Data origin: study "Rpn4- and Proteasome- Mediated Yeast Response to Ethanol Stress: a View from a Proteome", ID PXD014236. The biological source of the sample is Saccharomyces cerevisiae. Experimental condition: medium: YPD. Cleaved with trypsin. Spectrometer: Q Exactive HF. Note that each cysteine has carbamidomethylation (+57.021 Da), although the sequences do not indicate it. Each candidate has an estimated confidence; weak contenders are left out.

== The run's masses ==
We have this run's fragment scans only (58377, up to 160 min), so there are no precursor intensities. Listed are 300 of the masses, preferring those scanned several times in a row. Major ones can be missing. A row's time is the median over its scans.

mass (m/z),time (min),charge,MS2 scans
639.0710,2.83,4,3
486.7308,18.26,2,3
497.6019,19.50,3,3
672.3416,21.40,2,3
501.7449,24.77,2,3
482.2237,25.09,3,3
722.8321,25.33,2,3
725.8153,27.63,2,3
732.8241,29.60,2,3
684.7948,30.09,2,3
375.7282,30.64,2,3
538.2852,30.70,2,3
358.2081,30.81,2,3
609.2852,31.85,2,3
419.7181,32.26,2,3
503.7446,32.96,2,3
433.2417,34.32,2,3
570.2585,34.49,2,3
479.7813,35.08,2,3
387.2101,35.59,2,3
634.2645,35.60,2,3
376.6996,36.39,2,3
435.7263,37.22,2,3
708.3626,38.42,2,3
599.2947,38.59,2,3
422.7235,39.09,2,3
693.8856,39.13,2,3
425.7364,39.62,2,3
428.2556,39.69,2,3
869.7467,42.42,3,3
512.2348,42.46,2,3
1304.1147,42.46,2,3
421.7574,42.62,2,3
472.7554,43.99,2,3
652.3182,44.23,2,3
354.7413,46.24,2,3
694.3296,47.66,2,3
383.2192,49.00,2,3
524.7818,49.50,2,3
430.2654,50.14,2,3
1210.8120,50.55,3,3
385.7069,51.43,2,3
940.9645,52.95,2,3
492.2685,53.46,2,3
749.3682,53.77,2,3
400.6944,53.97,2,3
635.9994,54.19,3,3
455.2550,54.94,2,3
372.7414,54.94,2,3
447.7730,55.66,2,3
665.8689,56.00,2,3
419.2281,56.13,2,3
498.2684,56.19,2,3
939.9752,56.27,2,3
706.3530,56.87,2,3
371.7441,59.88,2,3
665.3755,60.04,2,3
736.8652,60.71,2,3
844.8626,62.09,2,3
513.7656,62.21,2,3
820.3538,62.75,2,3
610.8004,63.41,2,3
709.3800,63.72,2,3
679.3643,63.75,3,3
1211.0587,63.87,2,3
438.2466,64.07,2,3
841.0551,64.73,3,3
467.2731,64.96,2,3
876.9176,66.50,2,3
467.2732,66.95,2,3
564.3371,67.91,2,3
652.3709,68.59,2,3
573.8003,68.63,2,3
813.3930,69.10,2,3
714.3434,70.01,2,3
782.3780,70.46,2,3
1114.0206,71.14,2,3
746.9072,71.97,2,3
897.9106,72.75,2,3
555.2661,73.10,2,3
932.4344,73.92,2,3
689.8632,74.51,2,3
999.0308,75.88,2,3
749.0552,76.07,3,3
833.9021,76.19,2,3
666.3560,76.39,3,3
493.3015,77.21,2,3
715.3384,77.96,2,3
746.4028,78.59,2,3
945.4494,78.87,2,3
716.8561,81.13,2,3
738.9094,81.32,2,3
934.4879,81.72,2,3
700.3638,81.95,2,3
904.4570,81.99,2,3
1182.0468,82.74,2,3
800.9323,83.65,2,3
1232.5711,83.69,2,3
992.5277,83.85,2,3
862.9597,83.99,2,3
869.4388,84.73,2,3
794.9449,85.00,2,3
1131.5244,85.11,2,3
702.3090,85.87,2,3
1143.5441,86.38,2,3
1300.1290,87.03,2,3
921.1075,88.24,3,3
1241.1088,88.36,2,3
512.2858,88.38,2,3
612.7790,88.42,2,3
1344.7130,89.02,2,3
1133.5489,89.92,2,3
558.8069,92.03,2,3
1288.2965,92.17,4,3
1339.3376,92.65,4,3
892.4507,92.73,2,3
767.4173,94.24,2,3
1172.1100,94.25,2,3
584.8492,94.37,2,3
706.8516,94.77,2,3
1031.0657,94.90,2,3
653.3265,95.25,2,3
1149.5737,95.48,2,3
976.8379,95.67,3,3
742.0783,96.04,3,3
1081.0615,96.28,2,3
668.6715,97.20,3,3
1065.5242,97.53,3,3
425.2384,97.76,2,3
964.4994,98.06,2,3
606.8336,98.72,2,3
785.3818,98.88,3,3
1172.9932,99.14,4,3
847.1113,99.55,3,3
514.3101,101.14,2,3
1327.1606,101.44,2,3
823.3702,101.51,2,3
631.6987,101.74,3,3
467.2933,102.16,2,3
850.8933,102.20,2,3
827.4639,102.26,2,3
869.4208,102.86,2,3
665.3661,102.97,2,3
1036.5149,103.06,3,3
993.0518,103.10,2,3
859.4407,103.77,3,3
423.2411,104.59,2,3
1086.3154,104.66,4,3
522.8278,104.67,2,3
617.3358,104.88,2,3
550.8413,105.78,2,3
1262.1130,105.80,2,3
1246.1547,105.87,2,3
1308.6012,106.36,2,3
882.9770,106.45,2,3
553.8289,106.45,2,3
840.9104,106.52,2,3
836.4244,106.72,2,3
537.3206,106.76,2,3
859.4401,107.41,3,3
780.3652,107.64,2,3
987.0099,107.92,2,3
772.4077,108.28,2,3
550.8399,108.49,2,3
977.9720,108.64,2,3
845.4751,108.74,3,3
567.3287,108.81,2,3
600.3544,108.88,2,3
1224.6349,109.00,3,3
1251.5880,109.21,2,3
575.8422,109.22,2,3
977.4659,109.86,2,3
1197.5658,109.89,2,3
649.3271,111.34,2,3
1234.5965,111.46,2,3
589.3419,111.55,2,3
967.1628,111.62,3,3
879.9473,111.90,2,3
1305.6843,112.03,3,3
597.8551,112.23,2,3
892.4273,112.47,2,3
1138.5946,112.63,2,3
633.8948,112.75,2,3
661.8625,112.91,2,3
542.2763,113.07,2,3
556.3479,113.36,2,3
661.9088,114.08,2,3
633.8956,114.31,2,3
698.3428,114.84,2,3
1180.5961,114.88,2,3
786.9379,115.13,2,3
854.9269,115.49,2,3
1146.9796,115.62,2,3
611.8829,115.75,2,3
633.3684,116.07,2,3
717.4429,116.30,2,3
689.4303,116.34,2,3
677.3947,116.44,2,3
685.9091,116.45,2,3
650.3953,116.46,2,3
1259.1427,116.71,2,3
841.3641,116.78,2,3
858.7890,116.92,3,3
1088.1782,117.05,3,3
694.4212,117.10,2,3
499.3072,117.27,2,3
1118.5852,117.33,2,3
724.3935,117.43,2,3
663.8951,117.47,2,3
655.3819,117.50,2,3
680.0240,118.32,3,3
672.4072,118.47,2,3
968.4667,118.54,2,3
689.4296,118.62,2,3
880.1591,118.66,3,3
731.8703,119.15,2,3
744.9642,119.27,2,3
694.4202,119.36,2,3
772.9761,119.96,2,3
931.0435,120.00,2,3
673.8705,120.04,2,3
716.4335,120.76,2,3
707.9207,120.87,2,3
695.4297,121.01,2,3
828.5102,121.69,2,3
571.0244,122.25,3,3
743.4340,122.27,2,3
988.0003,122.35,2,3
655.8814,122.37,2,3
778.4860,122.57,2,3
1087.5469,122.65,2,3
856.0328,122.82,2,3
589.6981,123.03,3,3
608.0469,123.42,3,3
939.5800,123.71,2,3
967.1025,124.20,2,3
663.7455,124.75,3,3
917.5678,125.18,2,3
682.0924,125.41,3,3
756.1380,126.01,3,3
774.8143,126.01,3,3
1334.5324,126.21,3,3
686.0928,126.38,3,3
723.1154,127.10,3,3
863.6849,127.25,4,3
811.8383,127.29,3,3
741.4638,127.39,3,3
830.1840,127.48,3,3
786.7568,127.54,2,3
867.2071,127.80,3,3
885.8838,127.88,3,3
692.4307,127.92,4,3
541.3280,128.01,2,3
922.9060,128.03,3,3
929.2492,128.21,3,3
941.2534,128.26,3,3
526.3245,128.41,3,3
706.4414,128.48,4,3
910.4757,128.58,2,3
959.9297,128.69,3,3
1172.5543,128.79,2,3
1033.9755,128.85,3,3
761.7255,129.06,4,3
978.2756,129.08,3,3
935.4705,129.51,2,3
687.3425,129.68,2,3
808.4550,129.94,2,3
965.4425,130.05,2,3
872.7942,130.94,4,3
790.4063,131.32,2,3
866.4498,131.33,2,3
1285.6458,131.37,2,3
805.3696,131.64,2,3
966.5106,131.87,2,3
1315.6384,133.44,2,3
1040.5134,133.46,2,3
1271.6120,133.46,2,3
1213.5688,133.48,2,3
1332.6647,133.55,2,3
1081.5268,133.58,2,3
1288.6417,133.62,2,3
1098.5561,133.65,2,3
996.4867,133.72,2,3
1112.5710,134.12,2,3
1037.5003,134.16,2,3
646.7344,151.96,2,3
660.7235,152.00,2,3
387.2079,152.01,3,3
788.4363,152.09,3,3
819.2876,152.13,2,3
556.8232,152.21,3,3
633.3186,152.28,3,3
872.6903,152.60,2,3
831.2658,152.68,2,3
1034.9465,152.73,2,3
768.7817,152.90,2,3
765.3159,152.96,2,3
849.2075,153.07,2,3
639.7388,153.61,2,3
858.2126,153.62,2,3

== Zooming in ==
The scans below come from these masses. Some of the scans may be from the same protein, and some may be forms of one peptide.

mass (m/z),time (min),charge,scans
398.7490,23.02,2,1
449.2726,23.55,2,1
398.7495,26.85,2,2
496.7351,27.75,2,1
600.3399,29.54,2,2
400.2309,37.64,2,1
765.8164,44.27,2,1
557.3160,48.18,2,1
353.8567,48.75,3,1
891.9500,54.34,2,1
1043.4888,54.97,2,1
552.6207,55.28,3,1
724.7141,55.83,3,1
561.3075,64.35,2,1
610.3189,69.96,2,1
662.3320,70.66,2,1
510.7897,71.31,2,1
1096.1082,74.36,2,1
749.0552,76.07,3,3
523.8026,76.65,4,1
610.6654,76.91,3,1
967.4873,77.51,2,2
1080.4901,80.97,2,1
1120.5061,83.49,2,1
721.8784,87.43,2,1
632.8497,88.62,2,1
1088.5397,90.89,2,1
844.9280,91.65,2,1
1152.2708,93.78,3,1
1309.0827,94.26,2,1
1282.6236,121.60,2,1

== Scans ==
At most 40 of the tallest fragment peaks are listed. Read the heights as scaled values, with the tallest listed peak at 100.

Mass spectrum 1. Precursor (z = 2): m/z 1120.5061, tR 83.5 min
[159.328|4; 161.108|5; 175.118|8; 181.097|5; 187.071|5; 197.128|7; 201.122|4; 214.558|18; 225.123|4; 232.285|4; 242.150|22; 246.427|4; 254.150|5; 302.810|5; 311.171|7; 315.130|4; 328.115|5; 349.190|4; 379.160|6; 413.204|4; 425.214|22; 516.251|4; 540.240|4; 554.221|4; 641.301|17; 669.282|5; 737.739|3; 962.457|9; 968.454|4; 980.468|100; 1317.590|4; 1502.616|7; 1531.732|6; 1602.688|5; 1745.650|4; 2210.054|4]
Plausible peptides:
1) IQSYFVDEYDPTIEDSYR - 0.90
From: Ras-like protein 1 (RAS1, P01119)
Fragment assignments:
[159.328|4 ?; 161.108|5 ?; 175.118|8 y1; 181.097|5 ?; 187.071|5 ?; 197.128|7 ?; 201.122|4 ?; 214.558|18 ?; 225.123|4 b2-17; 232.285|4 ?; 242.150|22 b2; 246.427|4 ?; 254.150|5 ?; 302.810|5 ?; 311.171|7 b3-18; 315.130|4 ?; 328.115|5 ?; 349.190|4 ?; 379.160|6 internal QSY; 413.204|4 ?; 425.214|22 y3; 516.251|4 ?; 540.240|4 y4; 554.221|4 ?; 641.301|17 ?; 669.282|5 y5; 737.739|3 ?; 962.457|9 y8-18; 968.454|4 ?; 980.468|100 y8; 1317.590|4 ?; 1502.616|7 y12; 1531.732|6 ?; 1602.688|5 ?; 1745.650|4 ?; 2210.054|4 ?]

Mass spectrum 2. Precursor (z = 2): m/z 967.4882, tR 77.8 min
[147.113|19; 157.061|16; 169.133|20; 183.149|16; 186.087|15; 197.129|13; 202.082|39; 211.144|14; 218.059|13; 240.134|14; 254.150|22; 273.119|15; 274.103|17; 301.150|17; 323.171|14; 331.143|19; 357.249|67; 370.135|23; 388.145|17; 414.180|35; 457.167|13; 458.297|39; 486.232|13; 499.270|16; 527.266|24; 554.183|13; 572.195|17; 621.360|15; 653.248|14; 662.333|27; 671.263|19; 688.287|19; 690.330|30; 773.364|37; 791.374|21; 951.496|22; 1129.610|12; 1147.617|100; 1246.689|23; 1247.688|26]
Plausible peptides:
1) SDANSNVVPVGCLYTPLK - 0.99
From: Protein transport protein SEC23 (SEC23, P15303)
Fragment assignments:
[147.113|19 y1; 157.061|16 ?; 169.133|20 internal VP-28; 183.149|16 internal PL-28; 186.087|15 internal AN; 197.129|13 internal VP; 202.082|39 internal NS; 211.144|14 internal PL; 218.059|13 internal GC; 240.134|14 ?; 254.150|22 internal PVG; 273.119|15 internal ANS; 274.103|17 b3; 301.150|17 internal SNV; 323.171|14 ?; 331.143|19 internal GCL; 357.249|67 y3; 370.135|23 b4-18; 388.145|17 b4; 414.180|35 internal PVGC; 457.167|13 b5-18; 458.297|39 y4; 486.232|13 ?; 499.270|16 ?; 527.266|24 internal PVGCL; 554.183|13 ?; 572.195|17 b6-17; 621.360|15 y5; 653.248|14 ?; 662.333|27 ?; 671.263|19 b7-17; 688.287|19 b7; 690.330|30 internal PVGCLY; 773.364|37 ?; 791.374|21 ?; 951.496|22 y8; 1129.610|12 y10-18; 1147.617|100 y10; 1246.689|23 y11; 1247.688|26 y11 M+1]

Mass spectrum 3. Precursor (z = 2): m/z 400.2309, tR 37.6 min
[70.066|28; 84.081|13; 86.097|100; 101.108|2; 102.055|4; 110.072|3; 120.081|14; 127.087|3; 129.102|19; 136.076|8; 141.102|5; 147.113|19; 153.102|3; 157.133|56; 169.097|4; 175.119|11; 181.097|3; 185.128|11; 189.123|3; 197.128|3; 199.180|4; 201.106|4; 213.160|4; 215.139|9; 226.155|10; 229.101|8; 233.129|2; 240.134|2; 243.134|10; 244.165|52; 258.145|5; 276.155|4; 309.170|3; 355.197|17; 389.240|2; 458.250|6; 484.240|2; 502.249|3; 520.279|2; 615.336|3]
Plausible peptides:
1) ALLEEPK - 0.95
From: Protein transport protein SEC23 (SEC23, P15303)
Fragment assignments:
[70.066|28 immonium P; 84.081|13 immonium K-17; 86.097|100 immonium L/I; 101.108|2 immonium K; 102.055|4 immonium E; 110.072|3 ?; 120.081|14 ?; 127.087|3 ?; 129.102|19 y1-18; 136.076|8 ?; 141.102|5 ?; 147.113|19 y1; 153.102|3 ?; 157.133|56 a2; 169.097|4 ?; 175.119|11 ?; 181.097|3 ?; 185.128|11 b2; 189.123|3 ?; 197.128|3 ?; 199.180|4 ?; 201.106|4 ?; 213.160|4 ?; 215.139|9 internal LE-28; 226.155|10 y2-18; 229.101|8 ?; 233.129|2 ?; 240.134|2 ?; 243.134|10 internal LE; 244.165|52 y2; 258.145|5 ?; 276.155|4 ?; 309.170|3 ?; 355.197|17 y3-18; 389.240|2 ?; 458.250|6 ?; 484.240|2 y4-18; 502.249|3 y4; 520.279|2 ?; 615.336|3 y5]

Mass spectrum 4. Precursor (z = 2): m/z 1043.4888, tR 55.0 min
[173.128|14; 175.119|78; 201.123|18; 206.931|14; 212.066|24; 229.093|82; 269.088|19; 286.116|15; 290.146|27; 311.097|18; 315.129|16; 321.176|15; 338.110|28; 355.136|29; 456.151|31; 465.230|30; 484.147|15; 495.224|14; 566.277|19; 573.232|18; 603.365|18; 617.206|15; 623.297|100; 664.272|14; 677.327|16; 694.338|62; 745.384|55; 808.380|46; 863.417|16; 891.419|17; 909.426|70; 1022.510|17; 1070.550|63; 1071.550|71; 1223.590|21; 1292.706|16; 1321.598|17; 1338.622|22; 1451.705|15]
Plausible peptides:
1) NNGSYVLDNSLTNAGTGSSSK - 0.99
From: Ras-like protein 1 (RAS1, P01119)
Fragment assignments:
[173.128|14 internal SL-28; 175.119|78 ?; 201.123|18 internal SL; 206.931|14 ?; 212.066|24 b2-17; 229.093|82 b2; 269.088|19 b3-17; 286.116|15 b3; 290.146|27 ?; 311.097|18 ?; 315.129|16 ?; 321.176|15 y3; 338.110|28 ?; 355.136|29 b4-18; 456.151|31 ?; 465.230|30 y5; 484.147|15 ?; 495.224|14 ?; 566.277|19 y6; 573.232|18 ?; 603.365|18 ?; 617.206|15 ?; 623.297|100 y7; 664.272|14 ?; 677.327|16 ?; 694.338|62 y8; 745.384|55 ?; 808.380|46 y9; 863.417|16 ?; 891.419|17 y10-18; 909.426|70 y10; 1022.510|17 y11; 1070.550|63 ?; 1071.550|71 ?; 1223.590|21 y13; 1292.706|16 ?; 1321.598|17 ?; 1338.622|22 y14; 1451.705|15 y15]

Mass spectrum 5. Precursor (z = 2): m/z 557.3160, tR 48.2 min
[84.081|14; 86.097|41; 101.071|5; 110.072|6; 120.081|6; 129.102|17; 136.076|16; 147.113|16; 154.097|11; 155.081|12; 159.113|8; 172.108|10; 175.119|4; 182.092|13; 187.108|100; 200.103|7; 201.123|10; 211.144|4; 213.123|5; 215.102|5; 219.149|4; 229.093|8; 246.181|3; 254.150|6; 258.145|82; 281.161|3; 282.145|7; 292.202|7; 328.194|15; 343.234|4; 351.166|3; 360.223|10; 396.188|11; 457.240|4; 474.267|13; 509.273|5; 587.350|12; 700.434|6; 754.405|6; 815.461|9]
Plausible peptides:
1) QAVDIINGGVK - 0.99
From: Carboxypeptidase S (CPS1, P27614)
Fragment assignments:
[84.081|14 immonium K-17; 86.097|41 immonium L/I; 101.071|5 a1; 110.072|6 ?; 120.081|6 ?; 129.102|17 y1-18; 136.076|16 ?; 147.113|16 y1; 154.097|11 ?; 155.081|12 ?; 159.113|8 ?; 172.108|10 a2; 175.119|4 ?; 182.092|13 b2-18; 187.108|100 ?; 200.103|7 b2; 201.123|10 ?; 211.144|4 ?; 213.123|5 ?; 215.102|5 ?; 219.149|4 ?; 229.093|8 internal NGG; 246.181|3 y2; 254.150|6 ?; 258.145|82 ?; 281.161|3 b3-18; 282.145|7 b3-17; 292.202|7 ?; 328.194|15 ?; 343.234|4 ?; 351.166|3 ?; 360.223|10 y4; 396.188|11 b4-18; 457.240|4 y5-17; 474.267|13 y5; 509.273|5 b5-18; 587.350|12 y6; 700.434|6 y7; 754.405|6 b7; 815.461|9 y8]

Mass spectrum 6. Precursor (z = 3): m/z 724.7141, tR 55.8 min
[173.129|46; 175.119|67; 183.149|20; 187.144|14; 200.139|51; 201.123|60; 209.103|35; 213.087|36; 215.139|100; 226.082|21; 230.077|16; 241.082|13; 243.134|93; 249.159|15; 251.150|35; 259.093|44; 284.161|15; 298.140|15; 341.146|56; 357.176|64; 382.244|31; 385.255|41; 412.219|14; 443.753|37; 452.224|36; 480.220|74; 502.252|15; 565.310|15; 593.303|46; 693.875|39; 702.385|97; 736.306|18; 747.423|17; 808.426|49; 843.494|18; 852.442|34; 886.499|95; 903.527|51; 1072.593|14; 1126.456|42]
Plausible peptides:
1) LENLSPDQWSVPAGHRPLR - 0.90
From: Protein transport protein SEC23 (SEC23, P15303)
Fragment assignments:
[173.129|46 internal LS-28; 175.119|67 y1; 183.149|20 ?; 187.144|14 ?; 200.139|51 ?; 201.123|60 internal LS; 209.103|35 ?; 213.087|36 internal PD; 215.139|100 a2; 226.082|21 ?; 230.077|16 ?; 241.082|13 ?; 243.134|93 b2; 249.159|15 ?; 251.150|35 ?; 259.093|44 ?; 284.161|15 internal SVP; 298.140|15 ?; 341.146|56 internal PDQ; 357.176|64 b3; 382.244|31 ?; 385.255|41 y3; 412.219|14 internal NLSP; 443.753|37 y8-17^2+; 452.224|36 ?; 480.220|74 ?; 502.252|15 ?; 565.310|15 ?; 593.303|46 ?; 693.875|39 y12-17^2+; 702.385|97 y12^2+; 736.306|18 ?; 747.423|17 ?; 808.426|49 y14^2+; 843.494|18 ?; 852.442|34 ?; 886.499|95 y8-17; 903.527|51 y8; 1072.593|14 y10-17; 1126.456|42 ?]

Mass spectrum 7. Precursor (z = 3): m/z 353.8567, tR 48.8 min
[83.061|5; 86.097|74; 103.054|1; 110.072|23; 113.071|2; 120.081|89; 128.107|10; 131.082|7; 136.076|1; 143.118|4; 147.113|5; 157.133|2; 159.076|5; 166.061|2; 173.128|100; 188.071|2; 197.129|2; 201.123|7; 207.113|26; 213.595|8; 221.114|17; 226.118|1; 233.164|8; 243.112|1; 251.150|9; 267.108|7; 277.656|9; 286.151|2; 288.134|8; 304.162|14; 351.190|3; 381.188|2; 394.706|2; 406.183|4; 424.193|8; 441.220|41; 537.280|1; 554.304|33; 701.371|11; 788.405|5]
Plausible peptides:
1) SLASFLHER - 0.99
From: Carboxypeptidase S (CPS1, P27614)
Fragment assignments:
[83.061|5 ?; 86.097|74 immonium L/I; 103.054|1 ?; 110.072|23 immonium H; 113.071|2 ?; 120.081|89 immonium F; 128.107|10 ?; 131.082|7 internal AS-28; 136.076|1 ?; 143.118|4 ?; 147.113|5 ?; 157.133|2 ?; 159.076|5 internal AS; 166.061|2 ?; 173.128|100 a2; 188.071|2 ?; 197.129|2 ?; 201.123|7 b2; 207.113|26 ?; 213.595|8 ?; 221.114|17 y3^2+; 226.118|1 ?; 233.164|8 ?; 243.112|1 ?; 251.150|9 internal LH; 267.108|7 internal HE; 277.656|9 y4^2+; 286.151|2 y2-18; 288.134|8 ?; 304.162|14 y2; 351.190|3 y5^2+; 381.188|2 ?; 394.706|2 y6^2+; 406.183|4 ?; 424.193|8 y3-17; 441.220|41 y3; 537.280|1 y4-17; 554.304|33 y4; 701.371|11 y5; 788.405|5 y6]

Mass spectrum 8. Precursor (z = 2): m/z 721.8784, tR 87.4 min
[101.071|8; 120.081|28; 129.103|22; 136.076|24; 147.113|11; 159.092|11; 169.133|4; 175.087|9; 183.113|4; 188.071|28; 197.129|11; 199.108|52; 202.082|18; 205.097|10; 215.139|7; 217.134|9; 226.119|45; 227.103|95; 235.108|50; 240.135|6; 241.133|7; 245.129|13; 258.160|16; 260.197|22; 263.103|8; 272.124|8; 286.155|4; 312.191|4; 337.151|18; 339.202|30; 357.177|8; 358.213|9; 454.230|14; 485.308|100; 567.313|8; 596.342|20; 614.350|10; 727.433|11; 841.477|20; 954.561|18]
Plausible peptides:
1) DFPEINIEPQLK - 0.99
From: Probable electron transfer flavoprotein subunit beta (CIR1, P42940)
Fragment assignments:
[101.071|8 immonium Q; 120.081|28 immonium F; 129.103|22 y1-18; 136.076|24 ?; 147.113|11 y1; 159.092|11 ?; 169.133|4 ?; 175.087|9 ?; 183.113|4 ?; 188.071|28 ?; 197.129|11 ?; 199.108|52 ?; 202.082|18 ?; 205.097|10 ?; 215.139|7 ?; 217.134|9 ?; 226.119|45 ?; 227.103|95 ?; 235.108|50 a2; 240.135|6 ?; 241.133|7 ?; 245.129|13 ?; 258.160|16 ?; 260.197|22 y2; 263.103|8 b2; 272.124|8 ?; 286.155|4 ?; 312.191|4 ?; 337.151|18 ?; 339.202|30 internal PQL; 357.177|8 internal EIN; 358.213|9 ?; 454.230|14 internal PEIN; 485.308|100 y4; 567.313|8 internal PEINI; 596.342|20 y5-18; 614.350|10 y5; 727.433|11 y6; 841.477|20 y7; 954.561|18 y8]

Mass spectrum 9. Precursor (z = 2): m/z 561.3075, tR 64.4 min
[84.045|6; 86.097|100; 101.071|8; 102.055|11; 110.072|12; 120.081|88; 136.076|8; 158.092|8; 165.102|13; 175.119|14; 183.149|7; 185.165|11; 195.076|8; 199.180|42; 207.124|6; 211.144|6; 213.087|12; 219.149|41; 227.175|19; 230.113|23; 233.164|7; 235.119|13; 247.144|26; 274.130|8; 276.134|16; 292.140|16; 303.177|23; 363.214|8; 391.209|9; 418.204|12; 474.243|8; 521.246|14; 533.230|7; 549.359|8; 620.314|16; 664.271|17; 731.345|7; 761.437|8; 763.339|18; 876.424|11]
Plausible peptides:
1) LLFQVGPHPN - 0.75
From: Protein HRI1 (HRI1, Q05905), if the peptide is right
Fragment assignments:
[84.045|6 immonium Q-17; 86.097|100 immonium L/I; 101.071|8 immonium Q; 102.055|11 ?; 110.072|12 immonium H; 120.081|88 immonium F; 136.076|8 ?; 158.092|8 ?; 165.102|13 ?; 175.119|14 ?; 183.149|7 ?; 185.165|11 ?; 195.076|8 ?; 199.180|42 a2; 207.124|6 internal PH-28; 211.144|6 ?; 213.087|12 y2-17; 219.149|41 ?; 227.175|19 b2; 230.113|23 y2; 233.164|7 ?; 235.119|13 internal PH; 247.144|26 ?; 274.130|8 ?; 276.134|16 internal FQ; 292.140|16 internal GPH; 303.177|23 ?; 363.214|8 ?; 391.209|9 internal VGPH; 418.204|12 ?; 474.243|8 ?; 521.246|14 y5; 533.230|7 ?; 549.359|8 ?; 620.314|16 y6; 664.271|17 ?; 731.345|7 y7-17; 761.437|8 ?; 763.339|18 ?; 876.424|11 ?]

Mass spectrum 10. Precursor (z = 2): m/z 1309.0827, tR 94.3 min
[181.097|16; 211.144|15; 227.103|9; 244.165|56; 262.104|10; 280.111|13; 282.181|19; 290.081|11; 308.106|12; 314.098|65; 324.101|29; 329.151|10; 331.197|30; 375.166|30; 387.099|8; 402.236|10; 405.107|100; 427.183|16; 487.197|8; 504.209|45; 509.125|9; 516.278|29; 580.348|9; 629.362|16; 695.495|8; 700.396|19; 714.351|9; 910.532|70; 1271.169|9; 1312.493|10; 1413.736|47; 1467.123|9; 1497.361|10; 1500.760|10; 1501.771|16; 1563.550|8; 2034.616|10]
Plausible peptides:
1) DECIYCFESPYNEPLALNASPK - 0.90
From: Ubiquitin carboxyl-terminal hydrolase 14 (UBP14, P38237)
Fragment assignments:
[181.097|16 ?; 211.144|15 internal PL; 227.103|9 internal EP; 244.165|56 y2; 262.104|10 ?; 280.111|13 internal CF-28; 282.181|19 internal PLA; 290.081|11 internal EC; 308.106|12 internal CF; 314.098|65 ?; 324.101|29 internal YC; 329.151|10 ?; 331.197|30 y3; 375.166|30 internal PYN; 387.099|8 b3-18; 402.236|10 y4; 405.107|100 b3; 427.183|16 ?; 487.197|8 ?; 504.209|45 internal PYNE; 509.125|9 ?; 516.278|29 y5; 580.348|9 internal PLALNA; 629.362|16 y6; 695.495|8 ?; 700.396|19 y7; 714.351|9 ?; 910.532|70 y9; 1271.169|9 ?; 1312.493|10 ?; 1413.736|47 y13; 1467.123|9 ?; 1497.361|10 ?; 1500.760|10 y14; 1501.771|16 y14 M+1; 1563.550|8 ?; 2034.616|10 ?]

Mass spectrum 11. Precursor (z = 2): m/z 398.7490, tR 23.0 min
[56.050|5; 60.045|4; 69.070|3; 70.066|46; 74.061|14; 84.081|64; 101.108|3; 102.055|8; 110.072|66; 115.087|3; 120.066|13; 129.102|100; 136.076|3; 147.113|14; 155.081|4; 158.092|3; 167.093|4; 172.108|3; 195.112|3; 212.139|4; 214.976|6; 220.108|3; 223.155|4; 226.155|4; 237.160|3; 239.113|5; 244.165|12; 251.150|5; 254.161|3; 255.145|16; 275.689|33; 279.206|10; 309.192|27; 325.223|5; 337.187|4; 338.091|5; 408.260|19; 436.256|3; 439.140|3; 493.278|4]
Plausible peptides: none found

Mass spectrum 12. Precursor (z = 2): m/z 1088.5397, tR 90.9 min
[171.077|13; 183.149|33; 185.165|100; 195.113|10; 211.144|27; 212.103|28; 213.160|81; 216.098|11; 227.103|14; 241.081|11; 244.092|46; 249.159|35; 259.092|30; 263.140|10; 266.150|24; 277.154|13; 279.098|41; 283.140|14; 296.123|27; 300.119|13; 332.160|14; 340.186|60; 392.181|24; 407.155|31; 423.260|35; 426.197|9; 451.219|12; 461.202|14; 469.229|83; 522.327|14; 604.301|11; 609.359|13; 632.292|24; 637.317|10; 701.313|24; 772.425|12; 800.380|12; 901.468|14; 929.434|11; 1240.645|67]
Plausible peptides:
1) VLYDQSTEPLEEYSVYLK - 0.90
From: Dolichyl-diphosphooligosaccharide--protein glycosyltransferase subunit WBP1 (WBP1, P33767)
Fragment assignments:
[171.077|13 ?; 183.149|33 ?; 185.165|100 a2; 195.113|10 ?; 211.144|27 ?; 212.103|28 ?; 213.160|81 b2; 216.098|11 ?; 227.103|14 ?; 241.081|11 ?; 244.092|46 ?; 249.159|35 ?; 259.092|30 ?; 263.140|10 ?; 266.150|24 ?; 277.154|13 ?; 279.098|41 ?; 283.140|14 ?; 296.123|27 ?; 300.119|13 ?; 332.160|14 ?; 340.186|60 internal EPL; 392.181|24 internal LYD; 407.155|31 internal YDQ; 423.260|35 y3; 426.197|9 ?; 451.219|12 ?; 461.202|14 ?; 469.229|83 internal EPLE; 522.327|14 y4; 604.301|11 ?; 609.359|13 y5; 632.292|24 internal PLEEY; 637.317|10 ?; 701.313|24 ?; 772.425|12 y6; 800.380|12 ?; 901.468|14 y7; 929.434|11 ?; 1240.645|67 y10]

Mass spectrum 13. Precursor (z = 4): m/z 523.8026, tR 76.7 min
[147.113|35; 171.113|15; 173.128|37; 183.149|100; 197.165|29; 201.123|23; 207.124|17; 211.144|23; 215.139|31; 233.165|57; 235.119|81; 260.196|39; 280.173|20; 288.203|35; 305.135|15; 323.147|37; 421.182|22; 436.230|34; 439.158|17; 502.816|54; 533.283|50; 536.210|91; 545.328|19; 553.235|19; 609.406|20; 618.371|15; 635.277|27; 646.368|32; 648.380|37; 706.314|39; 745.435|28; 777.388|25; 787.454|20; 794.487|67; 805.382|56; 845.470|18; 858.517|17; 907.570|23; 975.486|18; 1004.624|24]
Plausible peptides:
1) GLPHADDVLGLPIGQHIVIK - 0.99
From: NADH-cytochrome b5 reductase 1 (CBR1, P38626)
Fragment assignments:
[147.113|35 y1; 171.113|15 b2; 173.128|37 ?; 183.149|100 ?; 197.165|29 ?; 201.123|23 ?; 207.124|17 ?; 211.144|23 ?; 215.139|31 ?; 233.165|57 ?; 235.119|81 ?; 260.196|39 y2; 280.173|20 ?; 288.203|35 ?; 305.135|15 ?; 323.147|37 internal GQH; 421.182|22 internal PHAD; 436.230|34 internal IGQH; 439.158|17 internal HADD; 502.816|54 y9^2+; 533.283|50 internal PIGQH; 536.210|91 internal PHADD; 545.328|19 ?; 553.235|19 ?; 609.406|20 y5; 618.371|15 ?; 635.277|27 internal PHADDV; 646.368|32 internal PIGQHI; 648.380|37 ?; 706.314|39 b7; 745.435|28 ?; 777.388|25 a8; 787.454|20 ?; 794.487|67 y7; 805.382|56 b8; 845.470|18 ?; 858.517|17 ?; 907.570|23 y8; 975.486|18 b10; 1004.624|24 y9]

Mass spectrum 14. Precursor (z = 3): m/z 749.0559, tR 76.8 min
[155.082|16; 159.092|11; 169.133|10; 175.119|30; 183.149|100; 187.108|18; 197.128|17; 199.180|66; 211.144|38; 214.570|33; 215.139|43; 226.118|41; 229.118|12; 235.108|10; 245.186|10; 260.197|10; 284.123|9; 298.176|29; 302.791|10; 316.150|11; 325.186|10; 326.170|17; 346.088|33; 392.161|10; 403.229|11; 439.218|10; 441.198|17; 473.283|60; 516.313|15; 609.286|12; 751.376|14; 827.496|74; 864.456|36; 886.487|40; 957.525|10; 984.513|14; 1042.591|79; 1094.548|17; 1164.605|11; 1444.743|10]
Plausible peptides: unknown

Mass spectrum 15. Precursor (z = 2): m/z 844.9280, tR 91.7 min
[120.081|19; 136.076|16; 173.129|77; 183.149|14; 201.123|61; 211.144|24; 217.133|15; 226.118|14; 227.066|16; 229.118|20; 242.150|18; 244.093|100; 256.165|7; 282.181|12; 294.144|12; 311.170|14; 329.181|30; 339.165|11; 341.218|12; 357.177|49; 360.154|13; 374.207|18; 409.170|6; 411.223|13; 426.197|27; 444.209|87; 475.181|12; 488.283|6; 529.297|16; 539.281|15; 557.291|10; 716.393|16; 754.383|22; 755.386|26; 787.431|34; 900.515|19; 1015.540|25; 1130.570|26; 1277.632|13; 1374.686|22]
Plausible peptides:
1) SINPFDDIAVEEAIR - 0.99
From: Probable electron transfer flavoprotein subunit beta (CIR1, P42940)
Fragment assignments:
[120.081|19 immonium F; 136.076|16 ?; 173.129|77 a2; 183.149|14 ?; 201.123|61 b2; 211.144|24 ?; 217.133|15 ?; 226.118|14 ?; 227.066|16 ?; 229.118|20 ?; 242.150|18 ?; 244.093|100 ?; 256.165|7 ?; 282.181|12 ?; 294.144|12 ?; 311.170|14 ?; 329.181|30 ?; 339.165|11 ?; 341.218|12 ?; 357.177|49 ?; 360.154|13 internal PFD; 374.207|18 ?; 409.170|6 ?; 411.223|13 ?; 426.197|27 ?; 444.209|87 ?; 475.181|12 internal PFDD; 488.283|6 y4; 529.297|16 ?; 539.281|15 ?; 557.291|10 ?; 716.393|16 y6; 754.383|22 ?; 755.386|26 ?; 787.431|34 y7; 900.515|19 y8; 1015.540|25 y9; 1130.570|26 y10; 1277.632|13 y11; 1374.686|22 y12]

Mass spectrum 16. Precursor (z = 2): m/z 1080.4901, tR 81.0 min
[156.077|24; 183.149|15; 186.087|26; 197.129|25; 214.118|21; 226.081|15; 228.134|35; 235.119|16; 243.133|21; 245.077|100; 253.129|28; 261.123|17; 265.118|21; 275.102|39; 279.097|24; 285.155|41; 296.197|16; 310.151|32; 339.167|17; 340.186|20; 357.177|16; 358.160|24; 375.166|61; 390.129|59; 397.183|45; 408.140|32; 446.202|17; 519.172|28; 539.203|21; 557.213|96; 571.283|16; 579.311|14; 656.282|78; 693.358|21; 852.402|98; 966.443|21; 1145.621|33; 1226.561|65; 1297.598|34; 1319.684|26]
Plausible peptides:
1) EYDELNVAPYNPVVCSGPH - 0.99
From: Protein transport protein SEC23 (SEC23, P15303)
Fragment assignments:
[156.077|24 y1; 183.149|15 ?; 186.087|26 ?; 197.129|25 internal PV; 214.118|21 internal NV; 226.081|15 ?; 228.134|35 internal LN; 235.119|16 y2-18; 243.133|21 internal EL; 245.077|100 internal DE; 253.129|28 y2; 261.123|17 internal PY; 265.118|21 a2; 275.102|39 b2-18; 279.097|24 internal YD; 285.155|41 internal NVA; 296.197|16 internal PVV; 310.151|32 y3; 339.167|17 internal ELN-18; 340.186|20 ?; 357.177|16 internal ELN; 358.160|24 internal DEL; 375.166|61 internal PYN; 390.129|59 b3-18; 397.183|45 y4; 408.140|32 b3; 446.202|17 internal APYN; 519.172|28 b4-18; 539.203|21 y5-18; 557.213|96 y5; 571.283|16 internal PYNPV; 579.311|14 ?; 656.282|78 y6; 693.358|21 ?; 852.402|98 y8; 966.443|21 y9; 1145.621|33 ?; 1226.561|65 y11; 1297.598|34 y12; 1319.684|26 ?]

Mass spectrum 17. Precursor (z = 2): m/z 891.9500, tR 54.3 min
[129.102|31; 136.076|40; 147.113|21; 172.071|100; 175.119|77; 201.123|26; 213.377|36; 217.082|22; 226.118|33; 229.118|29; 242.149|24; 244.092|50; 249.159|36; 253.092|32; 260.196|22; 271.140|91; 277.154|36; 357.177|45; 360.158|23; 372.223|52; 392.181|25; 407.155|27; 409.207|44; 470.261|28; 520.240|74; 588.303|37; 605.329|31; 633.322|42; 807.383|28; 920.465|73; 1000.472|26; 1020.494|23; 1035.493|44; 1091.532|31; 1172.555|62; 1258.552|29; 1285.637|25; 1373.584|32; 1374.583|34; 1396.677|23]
Plausible peptides:
1) GNVVQLHDLSSETIDR - 0.99
From: Protein transport protein SEC23 (SEC23, P15303)
Fragment assignments:
[129.102|31 ?; 136.076|40 ?; 147.113|21 ?; 172.071|100 b2; 175.119|77 y1; 201.123|26 ?; 213.377|36 ?; 217.082|22 ?; 226.118|33 ?; 229.118|29 ?; 242.149|24 ?; 244.092|50 ?; 249.159|36 ?; 253.092|32 ?; 260.196|22 ?; 271.140|91 b3; 277.154|36 ?; 357.177|45 ?; 360.158|23 ?; 372.223|52 ?; 392.181|25 ?; 407.155|27 ?; 409.207|44 ?; 470.261|28 ?; 520.240|74 ?; 588.303|37 ?; 605.329|31 ?; 633.322|42 y5; 807.383|28 y7; 920.465|73 y8; 1000.472|26 ?; 1020.494|23 ?; 1035.493|44 y9; 1091.532|31 ?; 1172.555|62 y10; 1258.552|29 ?; 1285.637|25 y11; 1373.584|32 ?; 1374.583|34 ?; 1396.677|23 y12-17]

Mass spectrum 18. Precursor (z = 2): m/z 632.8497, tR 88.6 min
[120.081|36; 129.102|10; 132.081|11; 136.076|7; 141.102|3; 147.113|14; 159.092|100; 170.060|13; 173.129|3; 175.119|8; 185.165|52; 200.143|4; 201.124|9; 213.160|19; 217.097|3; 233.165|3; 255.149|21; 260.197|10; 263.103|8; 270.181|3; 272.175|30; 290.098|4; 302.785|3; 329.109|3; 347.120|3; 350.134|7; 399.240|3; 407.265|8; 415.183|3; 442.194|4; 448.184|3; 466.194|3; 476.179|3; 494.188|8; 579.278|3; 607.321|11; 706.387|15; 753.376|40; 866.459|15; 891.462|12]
Plausible peptides:
1) LVWIGSSDFLK - 0.99
From: Dolichyl-diphosphooligosaccharide--protein glycosyltransferase subunit WBP1 (WBP1, P33767)
Fragment assignments:
[120.081|36 immonium F; 129.102|10 y1-18; 132.081|11 ?; 136.076|7 ?; 141.102|3 ?; 147.113|14 y1; 159.092|100 immonium W; 170.060|13 ?; 173.129|3 ?; 175.119|8 ?; 185.165|52 a2; 200.143|4 ?; 201.124|9 ?; 213.160|19 b2; 217.097|3 ?; 233.165|3 ?; 255.149|21 ?; 260.197|10 y2; 263.103|8 internal DF; 270.181|3 ?; 272.175|30 ?; 290.098|4 internal SSD; 302.785|3 ?; 329.109|3 ?; 347.120|3 internal GSSD; 350.134|7 internal SDF; 399.240|3 b3; 407.265|8 y3; 415.183|3 ?; 442.194|4 ?; 448.184|3 ?; 466.194|3 ?; 476.179|3 ?; 494.188|8 ?; 579.278|3 ?; 607.321|11 ?; 706.387|15 ?; 753.376|40 y7; 866.459|15 y8; 891.462|12 ?]

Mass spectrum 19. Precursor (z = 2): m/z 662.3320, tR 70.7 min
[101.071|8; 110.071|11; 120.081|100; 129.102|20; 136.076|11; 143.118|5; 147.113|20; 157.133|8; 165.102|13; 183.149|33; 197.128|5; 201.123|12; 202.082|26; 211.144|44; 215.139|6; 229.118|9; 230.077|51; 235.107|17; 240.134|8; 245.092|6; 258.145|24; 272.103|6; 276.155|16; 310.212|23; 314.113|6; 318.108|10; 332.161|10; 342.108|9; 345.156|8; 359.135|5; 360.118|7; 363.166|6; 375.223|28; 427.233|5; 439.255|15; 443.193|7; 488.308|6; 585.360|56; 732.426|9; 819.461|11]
Plausible peptides:
1) NDFQSFPLVEK - 0.99
From: NADH-cytochrome b5 reductase 1 (CBR1, P38626)
Fragment assignments:
[101.071|8 immonium Q; 110.071|11 ?; 120.081|100 immonium F; 129.102|20 y1-18; 136.076|11 ?; 143.118|5 ?; 147.113|20 y1; 157.133|8 ?; 165.102|13 ?; 183.149|33 internal PL-28; 197.128|5 ?; 201.123|12 internal VE-28; 202.082|26 a2; 211.144|44 internal PL; 215.139|6 ?; 229.118|9 internal VE; 230.077|51 b2; 235.107|17 internal SF; 240.134|8 ?; 245.092|6 ?; 258.145|24 y2-18; 272.103|6 ?; 276.155|16 y2; 310.212|23 internal PLV; 314.113|6 ?; 318.108|10 ?; 332.161|10 internal SFP; 342.108|9 ?; 345.156|8 internal FQS-18; 359.135|5 b3-18; 360.118|7 b3-17; 363.166|6 internal FQS; 375.223|28 y3; 427.233|5 ?; 439.255|15 internal PLVE; 443.193|7 ?; 488.308|6 y4; 585.360|56 y5; 732.426|9 y6; 819.461|11 y7]

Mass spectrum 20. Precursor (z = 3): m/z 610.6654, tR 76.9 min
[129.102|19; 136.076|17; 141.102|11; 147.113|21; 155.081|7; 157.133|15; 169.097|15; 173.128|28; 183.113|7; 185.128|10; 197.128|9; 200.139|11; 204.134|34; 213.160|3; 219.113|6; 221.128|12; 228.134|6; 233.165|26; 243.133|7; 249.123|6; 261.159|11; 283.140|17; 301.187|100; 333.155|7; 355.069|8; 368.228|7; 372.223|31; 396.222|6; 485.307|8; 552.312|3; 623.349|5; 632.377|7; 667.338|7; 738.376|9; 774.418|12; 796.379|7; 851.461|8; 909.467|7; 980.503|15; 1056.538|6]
Plausible peptides:
1) KKFLDTLANDYFLNK - 0.75
From: Large ribosomal subunit protein uL29m (MRPL4, P36517), if the peptide is right
Fragment assignments:
[129.102|19 b2^2+; 136.076|17 immonium Y; 141.102|11 ?; 147.113|21 y1; 155.081|7 ?; 157.133|15 ?; 169.097|15 ?; 173.128|28 ?; 183.113|7 ?; 185.128|10 ?; 197.128|9 ?; 200.139|11 ?; 204.134|34 ?; 213.160|3 ?; 219.113|6 ?; 221.128|12 ?; 228.134|6 ?; 233.165|26 ?; 243.133|7 ?; 249.123|6 ?; 261.159|11 y2; 283.140|17 ?; 301.187|100 ?; 333.155|7 ?; 355.069|8 ?; 368.228|7 ?; 372.223|31 ?; 396.222|6 ?; 485.307|8 ?; 552.312|3 ?; 623.349|5 ?; 632.377|7 b5; 667.338|7 ?; 738.376|9 ?; 774.418|12 ?; 796.379|7 ?; 851.461|8 ?; 909.467|7 ?; 980.503|15 ?; 1056.538|6 ?]

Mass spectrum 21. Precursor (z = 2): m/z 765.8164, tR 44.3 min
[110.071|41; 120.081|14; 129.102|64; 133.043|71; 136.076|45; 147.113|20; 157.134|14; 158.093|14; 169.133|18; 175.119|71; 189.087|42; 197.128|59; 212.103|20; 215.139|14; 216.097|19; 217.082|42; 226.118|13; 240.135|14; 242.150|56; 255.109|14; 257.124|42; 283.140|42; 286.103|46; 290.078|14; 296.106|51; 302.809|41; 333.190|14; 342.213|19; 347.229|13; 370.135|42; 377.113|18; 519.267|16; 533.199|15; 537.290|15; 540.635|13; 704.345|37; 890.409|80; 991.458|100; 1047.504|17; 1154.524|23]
Plausible peptides:
1) SECYTGENAWSAR - 0.99
From: GTP cyclohydrolase-2 (RIB1, P38066)
Fragment assignments:
[110.071|41 ?; 120.081|14 ?; 129.102|64 ?; 133.043|71 immonium C(cam); 136.076|45 immonium Y; 147.113|20 ?; 157.134|14 ?; 158.093|14 y1-17; 169.133|18 ?; 175.119|71 y1; 189.087|42 a2; 197.128|59 ?; 212.103|20 ?; 215.139|14 ?; 216.097|19 ?; 217.082|42 b2; 226.118|13 ?; 240.135|14 ?; 242.150|56 ?; 255.109|14 ?; 257.124|42 ?; 283.140|42 ?; 286.103|46 ?; 290.078|14 ?; 296.106|51 ?; 302.809|41 ?; 333.190|14 y3; 342.213|19 ?; 347.229|13 ?; 370.135|42 ?; 377.113|18 b3; 519.267|16 y4; 533.199|15 ?; 537.290|15 ?; 540.635|13 ?; 704.345|37 y6; 890.409|80 y8; 991.458|100 y9; 1047.504|17 ?; 1154.524|23 y10]

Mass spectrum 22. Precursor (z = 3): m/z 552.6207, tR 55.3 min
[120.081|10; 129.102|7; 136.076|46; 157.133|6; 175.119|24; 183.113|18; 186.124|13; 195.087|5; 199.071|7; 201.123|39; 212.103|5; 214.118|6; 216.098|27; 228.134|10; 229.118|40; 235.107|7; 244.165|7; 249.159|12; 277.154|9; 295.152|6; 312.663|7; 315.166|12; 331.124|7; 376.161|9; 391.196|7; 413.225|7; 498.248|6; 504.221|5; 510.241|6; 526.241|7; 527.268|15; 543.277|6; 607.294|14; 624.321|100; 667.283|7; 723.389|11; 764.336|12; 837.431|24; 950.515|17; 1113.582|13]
Plausible peptides:
1) LDTNVYLNVPNTHR - 0.99
From: Protein HRI1 (HRI1, Q05905)
Fragment assignments:
[120.081|10 ?; 129.102|7 ?; 136.076|46 immonium Y; 157.133|6 ?; 175.119|24 y1; 183.113|18 ?; 186.124|13 internal NV-28; 195.087|5 ?; 199.071|7 ?; 201.123|39 a2; 212.103|5 internal PN; 214.118|6 internal NV; 216.098|27 internal TN; 228.134|10 internal LN; 229.118|40 b2; 235.107|7 ?; 244.165|7 ?; 249.159|12 internal YL-28; 277.154|9 internal YL; 295.152|6 y2-17; 312.663|7 y5^2+; 315.166|12 internal TNV; 331.124|7 internal DTN; 376.161|9 ?; 391.196|7 internal YLN; 413.225|7 y3; 498.248|6 ?; 504.221|5 ?; 510.241|6 y4-17; 526.241|7 ?; 527.268|15 y4; 543.277|6 b5; 607.294|14 y5-17; 624.321|100 y5; 667.283|7 ?; 723.389|11 y6; 764.336|12 ?; 837.431|24 y7; 950.515|17 y8; 1113.582|13 y9]

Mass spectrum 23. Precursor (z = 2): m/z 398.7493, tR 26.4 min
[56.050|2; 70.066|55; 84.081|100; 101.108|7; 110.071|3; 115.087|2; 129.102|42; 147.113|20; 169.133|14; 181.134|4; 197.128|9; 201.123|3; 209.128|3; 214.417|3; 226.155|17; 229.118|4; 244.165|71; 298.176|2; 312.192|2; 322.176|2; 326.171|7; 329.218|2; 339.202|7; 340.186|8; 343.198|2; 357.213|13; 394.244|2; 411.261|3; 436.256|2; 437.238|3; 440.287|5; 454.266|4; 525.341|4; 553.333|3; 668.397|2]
Plausible peptides:
1) KPVLDPK - 0.90
From: NADH-cytochrome b5 reductase 1 (CBR1, P38626)
Fragment assignments:
[56.050|2 ?; 70.066|55 immonium P; 84.081|100 immonium K-17; 101.108|7 a1; 110.071|3 ?; 115.087|2 ?; 129.102|42 y1-18; 147.113|20 y1; 169.133|14 internal PV-28; 181.134|4 ?; 197.128|9 internal PV; 201.123|3 internal LD-28; 209.128|3 b2-17; 214.417|3 ?; 226.155|17 b2; 229.118|4 internal LD; 244.165|71 y2; 298.176|2 ?; 312.192|2 ?; 322.176|2 ?; 326.171|7 internal LDP; 329.218|2 ?; 339.202|7 ?; 340.186|8 ?; 343.198|2 ?; 357.213|13 ?; 394.244|2 ?; 411.261|3 ?; 436.256|2 ?; 437.238|3 ?; 440.287|5 ?; 454.266|4 y4-18; 525.341|4 a5; 553.333|3 b5; 668.397|2 y6]

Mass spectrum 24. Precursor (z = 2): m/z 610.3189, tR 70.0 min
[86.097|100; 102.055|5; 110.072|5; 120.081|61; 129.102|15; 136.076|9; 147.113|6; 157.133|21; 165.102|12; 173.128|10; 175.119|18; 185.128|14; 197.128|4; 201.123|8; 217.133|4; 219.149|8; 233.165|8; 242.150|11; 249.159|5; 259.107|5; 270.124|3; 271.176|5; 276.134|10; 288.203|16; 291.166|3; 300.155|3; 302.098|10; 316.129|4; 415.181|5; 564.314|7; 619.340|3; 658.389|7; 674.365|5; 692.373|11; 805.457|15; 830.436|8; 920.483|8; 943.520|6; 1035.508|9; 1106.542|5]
Plausible peptides:
1) IADDIQFELR - 0.99
From: Dolichyl-diphosphooligosaccharide--protein glycosyltransferase subunit WBP1 (WBP1, P33767)
Fragment assignments:
[86.097|100 immonium L/I; 102.055|5 immonium E; 110.072|5 ?; 120.081|61 immonium F; 129.102|15 ?; 136.076|9 ?; 147.113|6 ?; 157.133|21 a2; 165.102|12 ?; 173.128|10 ?; 175.119|18 y1; 185.128|14 b2; 197.128|4 ?; 201.123|8 ?; 217.133|4 ?; 219.149|8 ?; 233.165|8 ?; 242.150|11 internal IQ; 249.159|5 ?; 259.107|5 ?; 270.124|3 ?; 271.176|5 y2-17; 276.134|10 internal QF; 288.203|16 y2; 291.166|3 ?; 300.155|3 b3; 302.098|10 internal ADD; 316.129|4 ?; 415.181|5 b4; 564.314|7 y4; 619.340|3 ?; 658.389|7 ?; 674.365|5 y5-18; 692.373|11 y5; 805.457|15 y6; 830.436|8 ?; 920.483|8 y7; 943.520|6 ?; 1035.508|9 y8; 1106.542|5 y9]

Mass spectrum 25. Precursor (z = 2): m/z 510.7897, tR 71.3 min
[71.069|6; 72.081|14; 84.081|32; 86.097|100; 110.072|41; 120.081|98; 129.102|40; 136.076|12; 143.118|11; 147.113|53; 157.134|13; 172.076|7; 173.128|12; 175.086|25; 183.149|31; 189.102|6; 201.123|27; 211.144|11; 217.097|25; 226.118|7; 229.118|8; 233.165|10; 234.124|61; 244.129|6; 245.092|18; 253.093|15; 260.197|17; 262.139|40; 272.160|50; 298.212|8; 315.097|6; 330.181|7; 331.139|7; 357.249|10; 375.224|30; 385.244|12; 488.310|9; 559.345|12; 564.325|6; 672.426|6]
Plausible peptides:
1) NFSLAIIDK - 0.99
From: Proteasome subunit beta type-7 (PRE4, P30657)
Fragment assignments:
[71.069|6 ?; 72.081|14 ?; 84.081|32 immonium K-17; 86.097|100 immonium L/I; 110.072|41 ?; 120.081|98 immonium F; 129.102|40 y1-18; 136.076|12 ?; 143.118|11 ?; 147.113|53 y1; 157.134|13 ?; 172.076|7 ?; 173.128|12 internal SL-28; 175.086|25 ?; 183.149|31 ?; 189.102|6 ?; 201.123|27 internal SL; 211.144|11 ?; 217.097|25 ?; 226.118|7 ?; 229.118|8 internal ID; 233.165|10 ?; 234.124|61 a2; 244.129|6 y2-18; 245.092|18 b2-17; 253.093|15 ?; 260.197|17 ?; 262.139|40 y2; 272.160|50 internal SLA; 298.212|8 internal LAI; 315.097|6 ?; 330.181|7 ?; 331.139|7 b3-18; 357.249|10 ?; 375.224|30 y3; 385.244|12 internal SLAI; 488.310|9 y4; 559.345|12 y5; 564.325|6 ?; 672.426|6 y6]

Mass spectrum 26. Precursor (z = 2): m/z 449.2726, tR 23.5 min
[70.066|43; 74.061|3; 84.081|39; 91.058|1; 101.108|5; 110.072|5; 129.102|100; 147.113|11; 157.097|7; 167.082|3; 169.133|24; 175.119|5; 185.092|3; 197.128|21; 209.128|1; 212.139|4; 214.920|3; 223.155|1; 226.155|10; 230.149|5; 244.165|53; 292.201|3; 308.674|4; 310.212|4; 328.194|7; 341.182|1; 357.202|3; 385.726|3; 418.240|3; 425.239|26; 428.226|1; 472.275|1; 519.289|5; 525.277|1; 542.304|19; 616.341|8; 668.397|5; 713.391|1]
Compared with scan 23, this peptide measures about 101.05 Da heavier. Shared peaks include that scan's y1, y2 and y6.
Plausible peptides:
1) TKPVLDPK - 0.98
From: NADH-cytochrome b5 reductase 1 (CBR1, P38626)
Fragment assignments:
[70.066|43 immonium P; 74.061|3 a1; 84.081|39 immonium K-17; 91.058|1 ?; 101.108|5 immonium K; 110.072|5 ?; 129.102|100 y1-18; 147.113|11 y1; 157.097|7 ?; 167.082|3 ?; 169.133|24 ?; 175.119|5 ?; 185.092|3 ?; 197.128|21 ?; 209.128|1 ?; 212.139|4 b2-18; 214.920|3 ?; 223.155|1 ?; 226.155|10 y2-18; 230.149|5 b2; 244.165|53 y2; 292.201|3 ?; 308.674|4 ?; 310.212|4 internal PVL; 328.194|7 ?; 341.182|1 y3-18; 357.202|3 ?; 385.726|3 ?; 418.240|3 ?; 425.239|26 internal PVLD; 428.226|1 ?; 472.275|1 y4; 519.289|5 ?; 525.277|1 ?; 542.304|19 ?; 616.341|8 ?; 668.397|5 y6; 713.391|1 ?]

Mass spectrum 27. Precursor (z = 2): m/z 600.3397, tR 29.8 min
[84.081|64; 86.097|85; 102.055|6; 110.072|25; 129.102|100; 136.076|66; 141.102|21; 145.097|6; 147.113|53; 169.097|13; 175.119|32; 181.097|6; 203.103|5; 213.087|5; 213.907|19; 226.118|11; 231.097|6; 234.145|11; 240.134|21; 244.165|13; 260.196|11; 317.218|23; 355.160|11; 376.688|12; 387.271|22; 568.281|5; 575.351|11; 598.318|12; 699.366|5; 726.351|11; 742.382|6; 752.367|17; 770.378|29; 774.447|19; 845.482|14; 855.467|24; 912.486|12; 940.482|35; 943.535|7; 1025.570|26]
Plausible peptides:
1) RPANETTIGLK - 0.99
From: Protoporphyrinogen oxidase (HEM14, P40012)
Fragment assignments:
[84.081|64 immonium K-17; 86.097|85 immonium L/I; 102.055|6 immonium E; 110.072|25 ?; 129.102|100 y1-18; 136.076|66 ?; 141.102|21 ?; 145.097|6 ?; 147.113|53 y1; 169.097|13 ?; 175.119|32 ?; 181.097|6 ?; 203.103|5 ?; 213.087|5 ?; 213.907|19 ?; 226.118|11 ?; 231.097|6 ?; 234.145|11 ?; 240.134|21 ?; 244.165|13 ?; 260.196|11 y2; 317.218|23 y3; 355.160|11 ?; 376.688|12 b7-18^2+; 387.271|22 ?; 568.281|5 b5; 575.351|11 ?; 598.318|12 ?; 699.366|5 ?; 726.351|11 ?; 742.382|6 a7; 752.367|17 b7-18; 770.378|29 b7; 774.447|19 ?; 845.482|14 ?; 855.467|24 ?; 912.486|12 a9; 940.482|35 b9; 943.535|7 ?; 1025.570|26 ?]

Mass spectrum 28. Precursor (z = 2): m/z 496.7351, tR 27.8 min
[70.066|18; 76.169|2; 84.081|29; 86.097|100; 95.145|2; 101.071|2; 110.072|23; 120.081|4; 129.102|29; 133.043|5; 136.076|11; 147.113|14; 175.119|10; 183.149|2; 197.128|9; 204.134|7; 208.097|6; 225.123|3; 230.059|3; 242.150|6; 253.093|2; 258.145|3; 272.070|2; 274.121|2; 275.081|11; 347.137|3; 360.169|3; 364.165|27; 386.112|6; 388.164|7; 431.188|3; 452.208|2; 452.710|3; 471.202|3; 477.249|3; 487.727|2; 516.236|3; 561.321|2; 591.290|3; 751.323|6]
Plausible peptides:
1) LQCNICGK - 0.99
From: Ubiquitin carboxyl-terminal hydrolase 14 (UBP14, P38237)
Fragment assignments:
[70.066|18 ?; 76.169|2 ?; 84.081|29 immonium K-17; 86.097|100 immonium L/I; 95.145|2 ?; 101.071|2 immonium Q; 110.072|23 ?; 120.081|4 ?; 129.102|29 y1-18; 133.043|5 immonium C(cam); 136.076|11 ?; 147.113|14 y1; 175.119|10 ?; 183.149|2 ?; 197.128|9 ?; 204.134|7 y2; 208.097|6 ?; 225.123|3 b2-17; 230.059|3 ?; 242.150|6 b2; 253.093|2 ?; 258.145|3 ?; 272.070|2 ?; 274.121|2 internal IC; 275.081|11 internal CN; 347.137|3 y3-17; 360.169|3 ?; 364.165|27 y3; 386.112|6 ?; 388.164|7 internal CNI; 431.188|3 ?; 452.208|2 ?; 452.710|3 ?; 471.202|3 ?; 477.249|3 y4; 487.727|2 prec-18^2+; 516.236|3 ?; 561.321|2 ?; 591.290|3 y5; 751.323|6 y6]

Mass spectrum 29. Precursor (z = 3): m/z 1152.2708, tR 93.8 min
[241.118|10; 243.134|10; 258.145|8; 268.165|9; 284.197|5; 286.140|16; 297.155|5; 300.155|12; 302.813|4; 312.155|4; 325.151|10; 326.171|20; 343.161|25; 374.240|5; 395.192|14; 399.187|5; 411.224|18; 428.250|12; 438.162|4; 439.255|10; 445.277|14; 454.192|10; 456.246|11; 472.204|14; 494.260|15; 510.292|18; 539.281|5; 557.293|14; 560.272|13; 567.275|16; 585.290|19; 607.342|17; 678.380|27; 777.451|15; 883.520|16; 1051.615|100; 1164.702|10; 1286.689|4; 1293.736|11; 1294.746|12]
Plausible peptides: unknown

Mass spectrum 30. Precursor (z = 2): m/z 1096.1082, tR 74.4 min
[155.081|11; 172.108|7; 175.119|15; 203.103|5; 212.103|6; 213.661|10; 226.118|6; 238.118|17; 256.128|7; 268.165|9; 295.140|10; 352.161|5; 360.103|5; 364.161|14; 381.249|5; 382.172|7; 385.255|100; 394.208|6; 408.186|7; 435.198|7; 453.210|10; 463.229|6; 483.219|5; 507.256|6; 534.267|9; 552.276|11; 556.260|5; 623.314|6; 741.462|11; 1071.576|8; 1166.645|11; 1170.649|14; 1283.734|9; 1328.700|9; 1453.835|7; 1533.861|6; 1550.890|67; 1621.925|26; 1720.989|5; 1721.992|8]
Plausible peptides:
1) ASGPGTVAPGLIVNSELKDPLR - 0.90
From: Protein transport protein SEC23 (SEC23, P15303)
Fragment assignments:
[155.081|11 internal GP; 172.108|7 ?; 175.119|15 y1; 203.103|5 ?; 212.103|6 internal GPG; 213.661|10 ?; 226.118|6 internal APG; 238.118|17 internal PGT-18; 256.128|7 internal PGT; 268.165|9 internal VAP; 295.140|10 b4-18; 352.161|5 b5-18; 360.103|5 ?; 364.161|14 ?; 381.249|5 internal PGLI; 382.172|7 ?; 385.255|100 y3; 394.208|6 ?; 408.186|7 ?; 435.198|7 ?; 453.210|10 b6-18; 463.229|6 ?; 483.219|5 ?; 507.256|6 ?; 534.267|9 ?; 552.276|11 b7-18; 556.260|5 ?; 623.314|6 b8-18; 741.462|11 y6; 1071.576|8 y9; 1166.645|11 ?; 1170.649|14 y10; 1283.734|9 y11; 1328.700|9 ?; 1453.835|7 y13; 1533.861|6 y14-17; 1550.890|67 y14; 1621.925|26 y15; 1720.989|5 y16; 1721.992|8 y16 M+1]

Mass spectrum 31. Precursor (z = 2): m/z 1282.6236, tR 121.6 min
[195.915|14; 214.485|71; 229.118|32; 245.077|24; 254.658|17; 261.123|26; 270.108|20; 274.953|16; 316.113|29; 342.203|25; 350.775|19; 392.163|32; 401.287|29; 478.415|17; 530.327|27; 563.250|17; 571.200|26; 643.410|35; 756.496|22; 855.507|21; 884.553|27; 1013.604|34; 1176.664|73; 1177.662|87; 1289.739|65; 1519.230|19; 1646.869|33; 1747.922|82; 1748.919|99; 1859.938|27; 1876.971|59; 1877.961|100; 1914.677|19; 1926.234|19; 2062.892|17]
Plausible peptides:
1) GTDDEAVETNNELYEQLLELIR - 0.99
From: Mevalonate kinase (ERG12, P07277)
Fragment assignments:
[195.915|14 ?; 214.485|71 ?; 229.118|32 internal VE; 245.077|24 internal DE; 254.658|17 ?; 261.123|26 ?; 270.108|20 ?; 274.953|16 ?; 316.113|29 internal DEA; 342.203|25 ?; 350.775|19 ?; 392.163|32 ?; 401.287|29 y3; 478.415|17 ?; 530.327|27 y4; 563.250|17 ?; 571.200|26 b6-18; 643.410|35 y5; 756.496|22 y6; 855.507|21 ?; 884.553|27 y7; 1013.604|34 y8; 1176.664|73 y9; 1177.662|87 y9 M+1; 1289.739|65 y10; 1519.230|19 ?; 1646.869|33 y13; 1747.922|82 y14; 1748.919|99 y14 M+1; 1859.938|27 y15-17; 1876.971|59 y15; 1877.961|100 y15 M+1; 1914.677|19 ?; 1926.234|19 ?; 2062.892|17 ?]

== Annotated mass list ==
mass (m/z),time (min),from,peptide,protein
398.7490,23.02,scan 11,unknown,-
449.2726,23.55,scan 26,TKPVLDPK,CBR1
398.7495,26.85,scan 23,KPVLDPK,CBR1
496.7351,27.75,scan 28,LQCNICGK,UBP14
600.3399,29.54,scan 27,RPANETTIGLK,HEM14
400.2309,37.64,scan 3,ALLEEPK,SEC23
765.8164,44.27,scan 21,SECYTGENAWSAR,RIB1
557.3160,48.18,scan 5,QAVDIINGGVK,CPS1
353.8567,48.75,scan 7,SLASFLHER,CPS1
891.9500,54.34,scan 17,GNVVQLHDLSSETIDR,SEC23
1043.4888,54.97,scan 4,NNGSYVLDNSLTNAGTGSSSK,RAS1
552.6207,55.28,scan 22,LDTNVYLNVPNTHR,HRI1
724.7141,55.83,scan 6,LENLSPDQWSVPAGHRPLR,SEC23
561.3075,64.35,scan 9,LLFQVGPHPN (uncertain),"HRI1, if the peptide is right"
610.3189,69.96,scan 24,IADDIQFELR,WBP1
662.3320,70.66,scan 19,NDFQSFPLVEK,CBR1
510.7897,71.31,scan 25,NFSLAIIDK,PRE4
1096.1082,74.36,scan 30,ASGPGTVAPGLIVNSELKDPLR,SEC23
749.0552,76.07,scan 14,unknown,-
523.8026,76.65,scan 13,GLPHADDVLGLPIGQHIVIK,CBR1
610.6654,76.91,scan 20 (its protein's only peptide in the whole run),KKFLDTLANDYFLNK (uncertain),"MRPL4, if the peptide is right (rests on one peptide)"
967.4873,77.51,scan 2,SDANSNVVPVGCLYTPLK,SEC23
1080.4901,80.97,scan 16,EYDELNVAPYNPVVCSGPH,SEC23
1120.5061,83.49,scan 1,IQSYFVDEYDPTIEDSYR,RAS1
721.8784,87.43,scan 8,DFPEINIEPQLK,CIR1
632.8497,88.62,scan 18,LVWIGSSDFLK,WBP1
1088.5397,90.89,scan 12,VLYDQSTEPLEEYSVYLK,WBP1
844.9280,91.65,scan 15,SINPFDDIAVEEAIR,CIR1
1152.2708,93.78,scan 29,unknown,-
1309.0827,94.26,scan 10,DECIYCFESPYNEPLALNASPK,UBP14
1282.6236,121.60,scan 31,GTDDEAVETNNELYEQLLELIR,ERG12

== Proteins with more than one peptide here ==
- Scans 1 and 4: 2 peptides of Ras-like protein 1 (RAS1, P01119). These scans cover residues 31-48 and 208-228 of its 309 residues.
- Scans 2, 3, 6, 16, 17 and 30: 6 peptides of Protein transport protein SEC23 (SEC23, P15303). These scans cover residues 24-60, 163-178, 242-260, 288-309 and 689-695 of its 768 residues.
- Scans 5 and 7: 2 peptides of Carboxypeptidase S (CPS1, P27614). These scans cover residues 249-257 and 393-403 of its 576 residues.
- Scans 8 and 15: 2 peptides of Probable electron transfer flavoprotein subunit beta (CIR1, P42940). These scans cover residues 40-54 and 218-229 of its 261 residues.
- Scans 10 and 28: 2 peptides of Ubiquitin carboxyl-terminal hydrolase 14 (UBP14, P38237). These scans cover residues 18-39 and 453-460 of its 781 residues.
- Scans 12, 18 and 24: 3 peptides of Dolichyl-diphosphooligosaccharide--protein glycosyltransferase subunit WBP1 (WBP1, P33767). These scans cover residues 28-45, 229-239 and 308-317 of its 430 residues.
- Scans 13, 19, 23 and 26: 4 peptides of NADH-cytochrome b5 reductase 1 (CBR1, P38626). These scans cover residues 29-36, 38-48 and 61-80 of its 284 residues.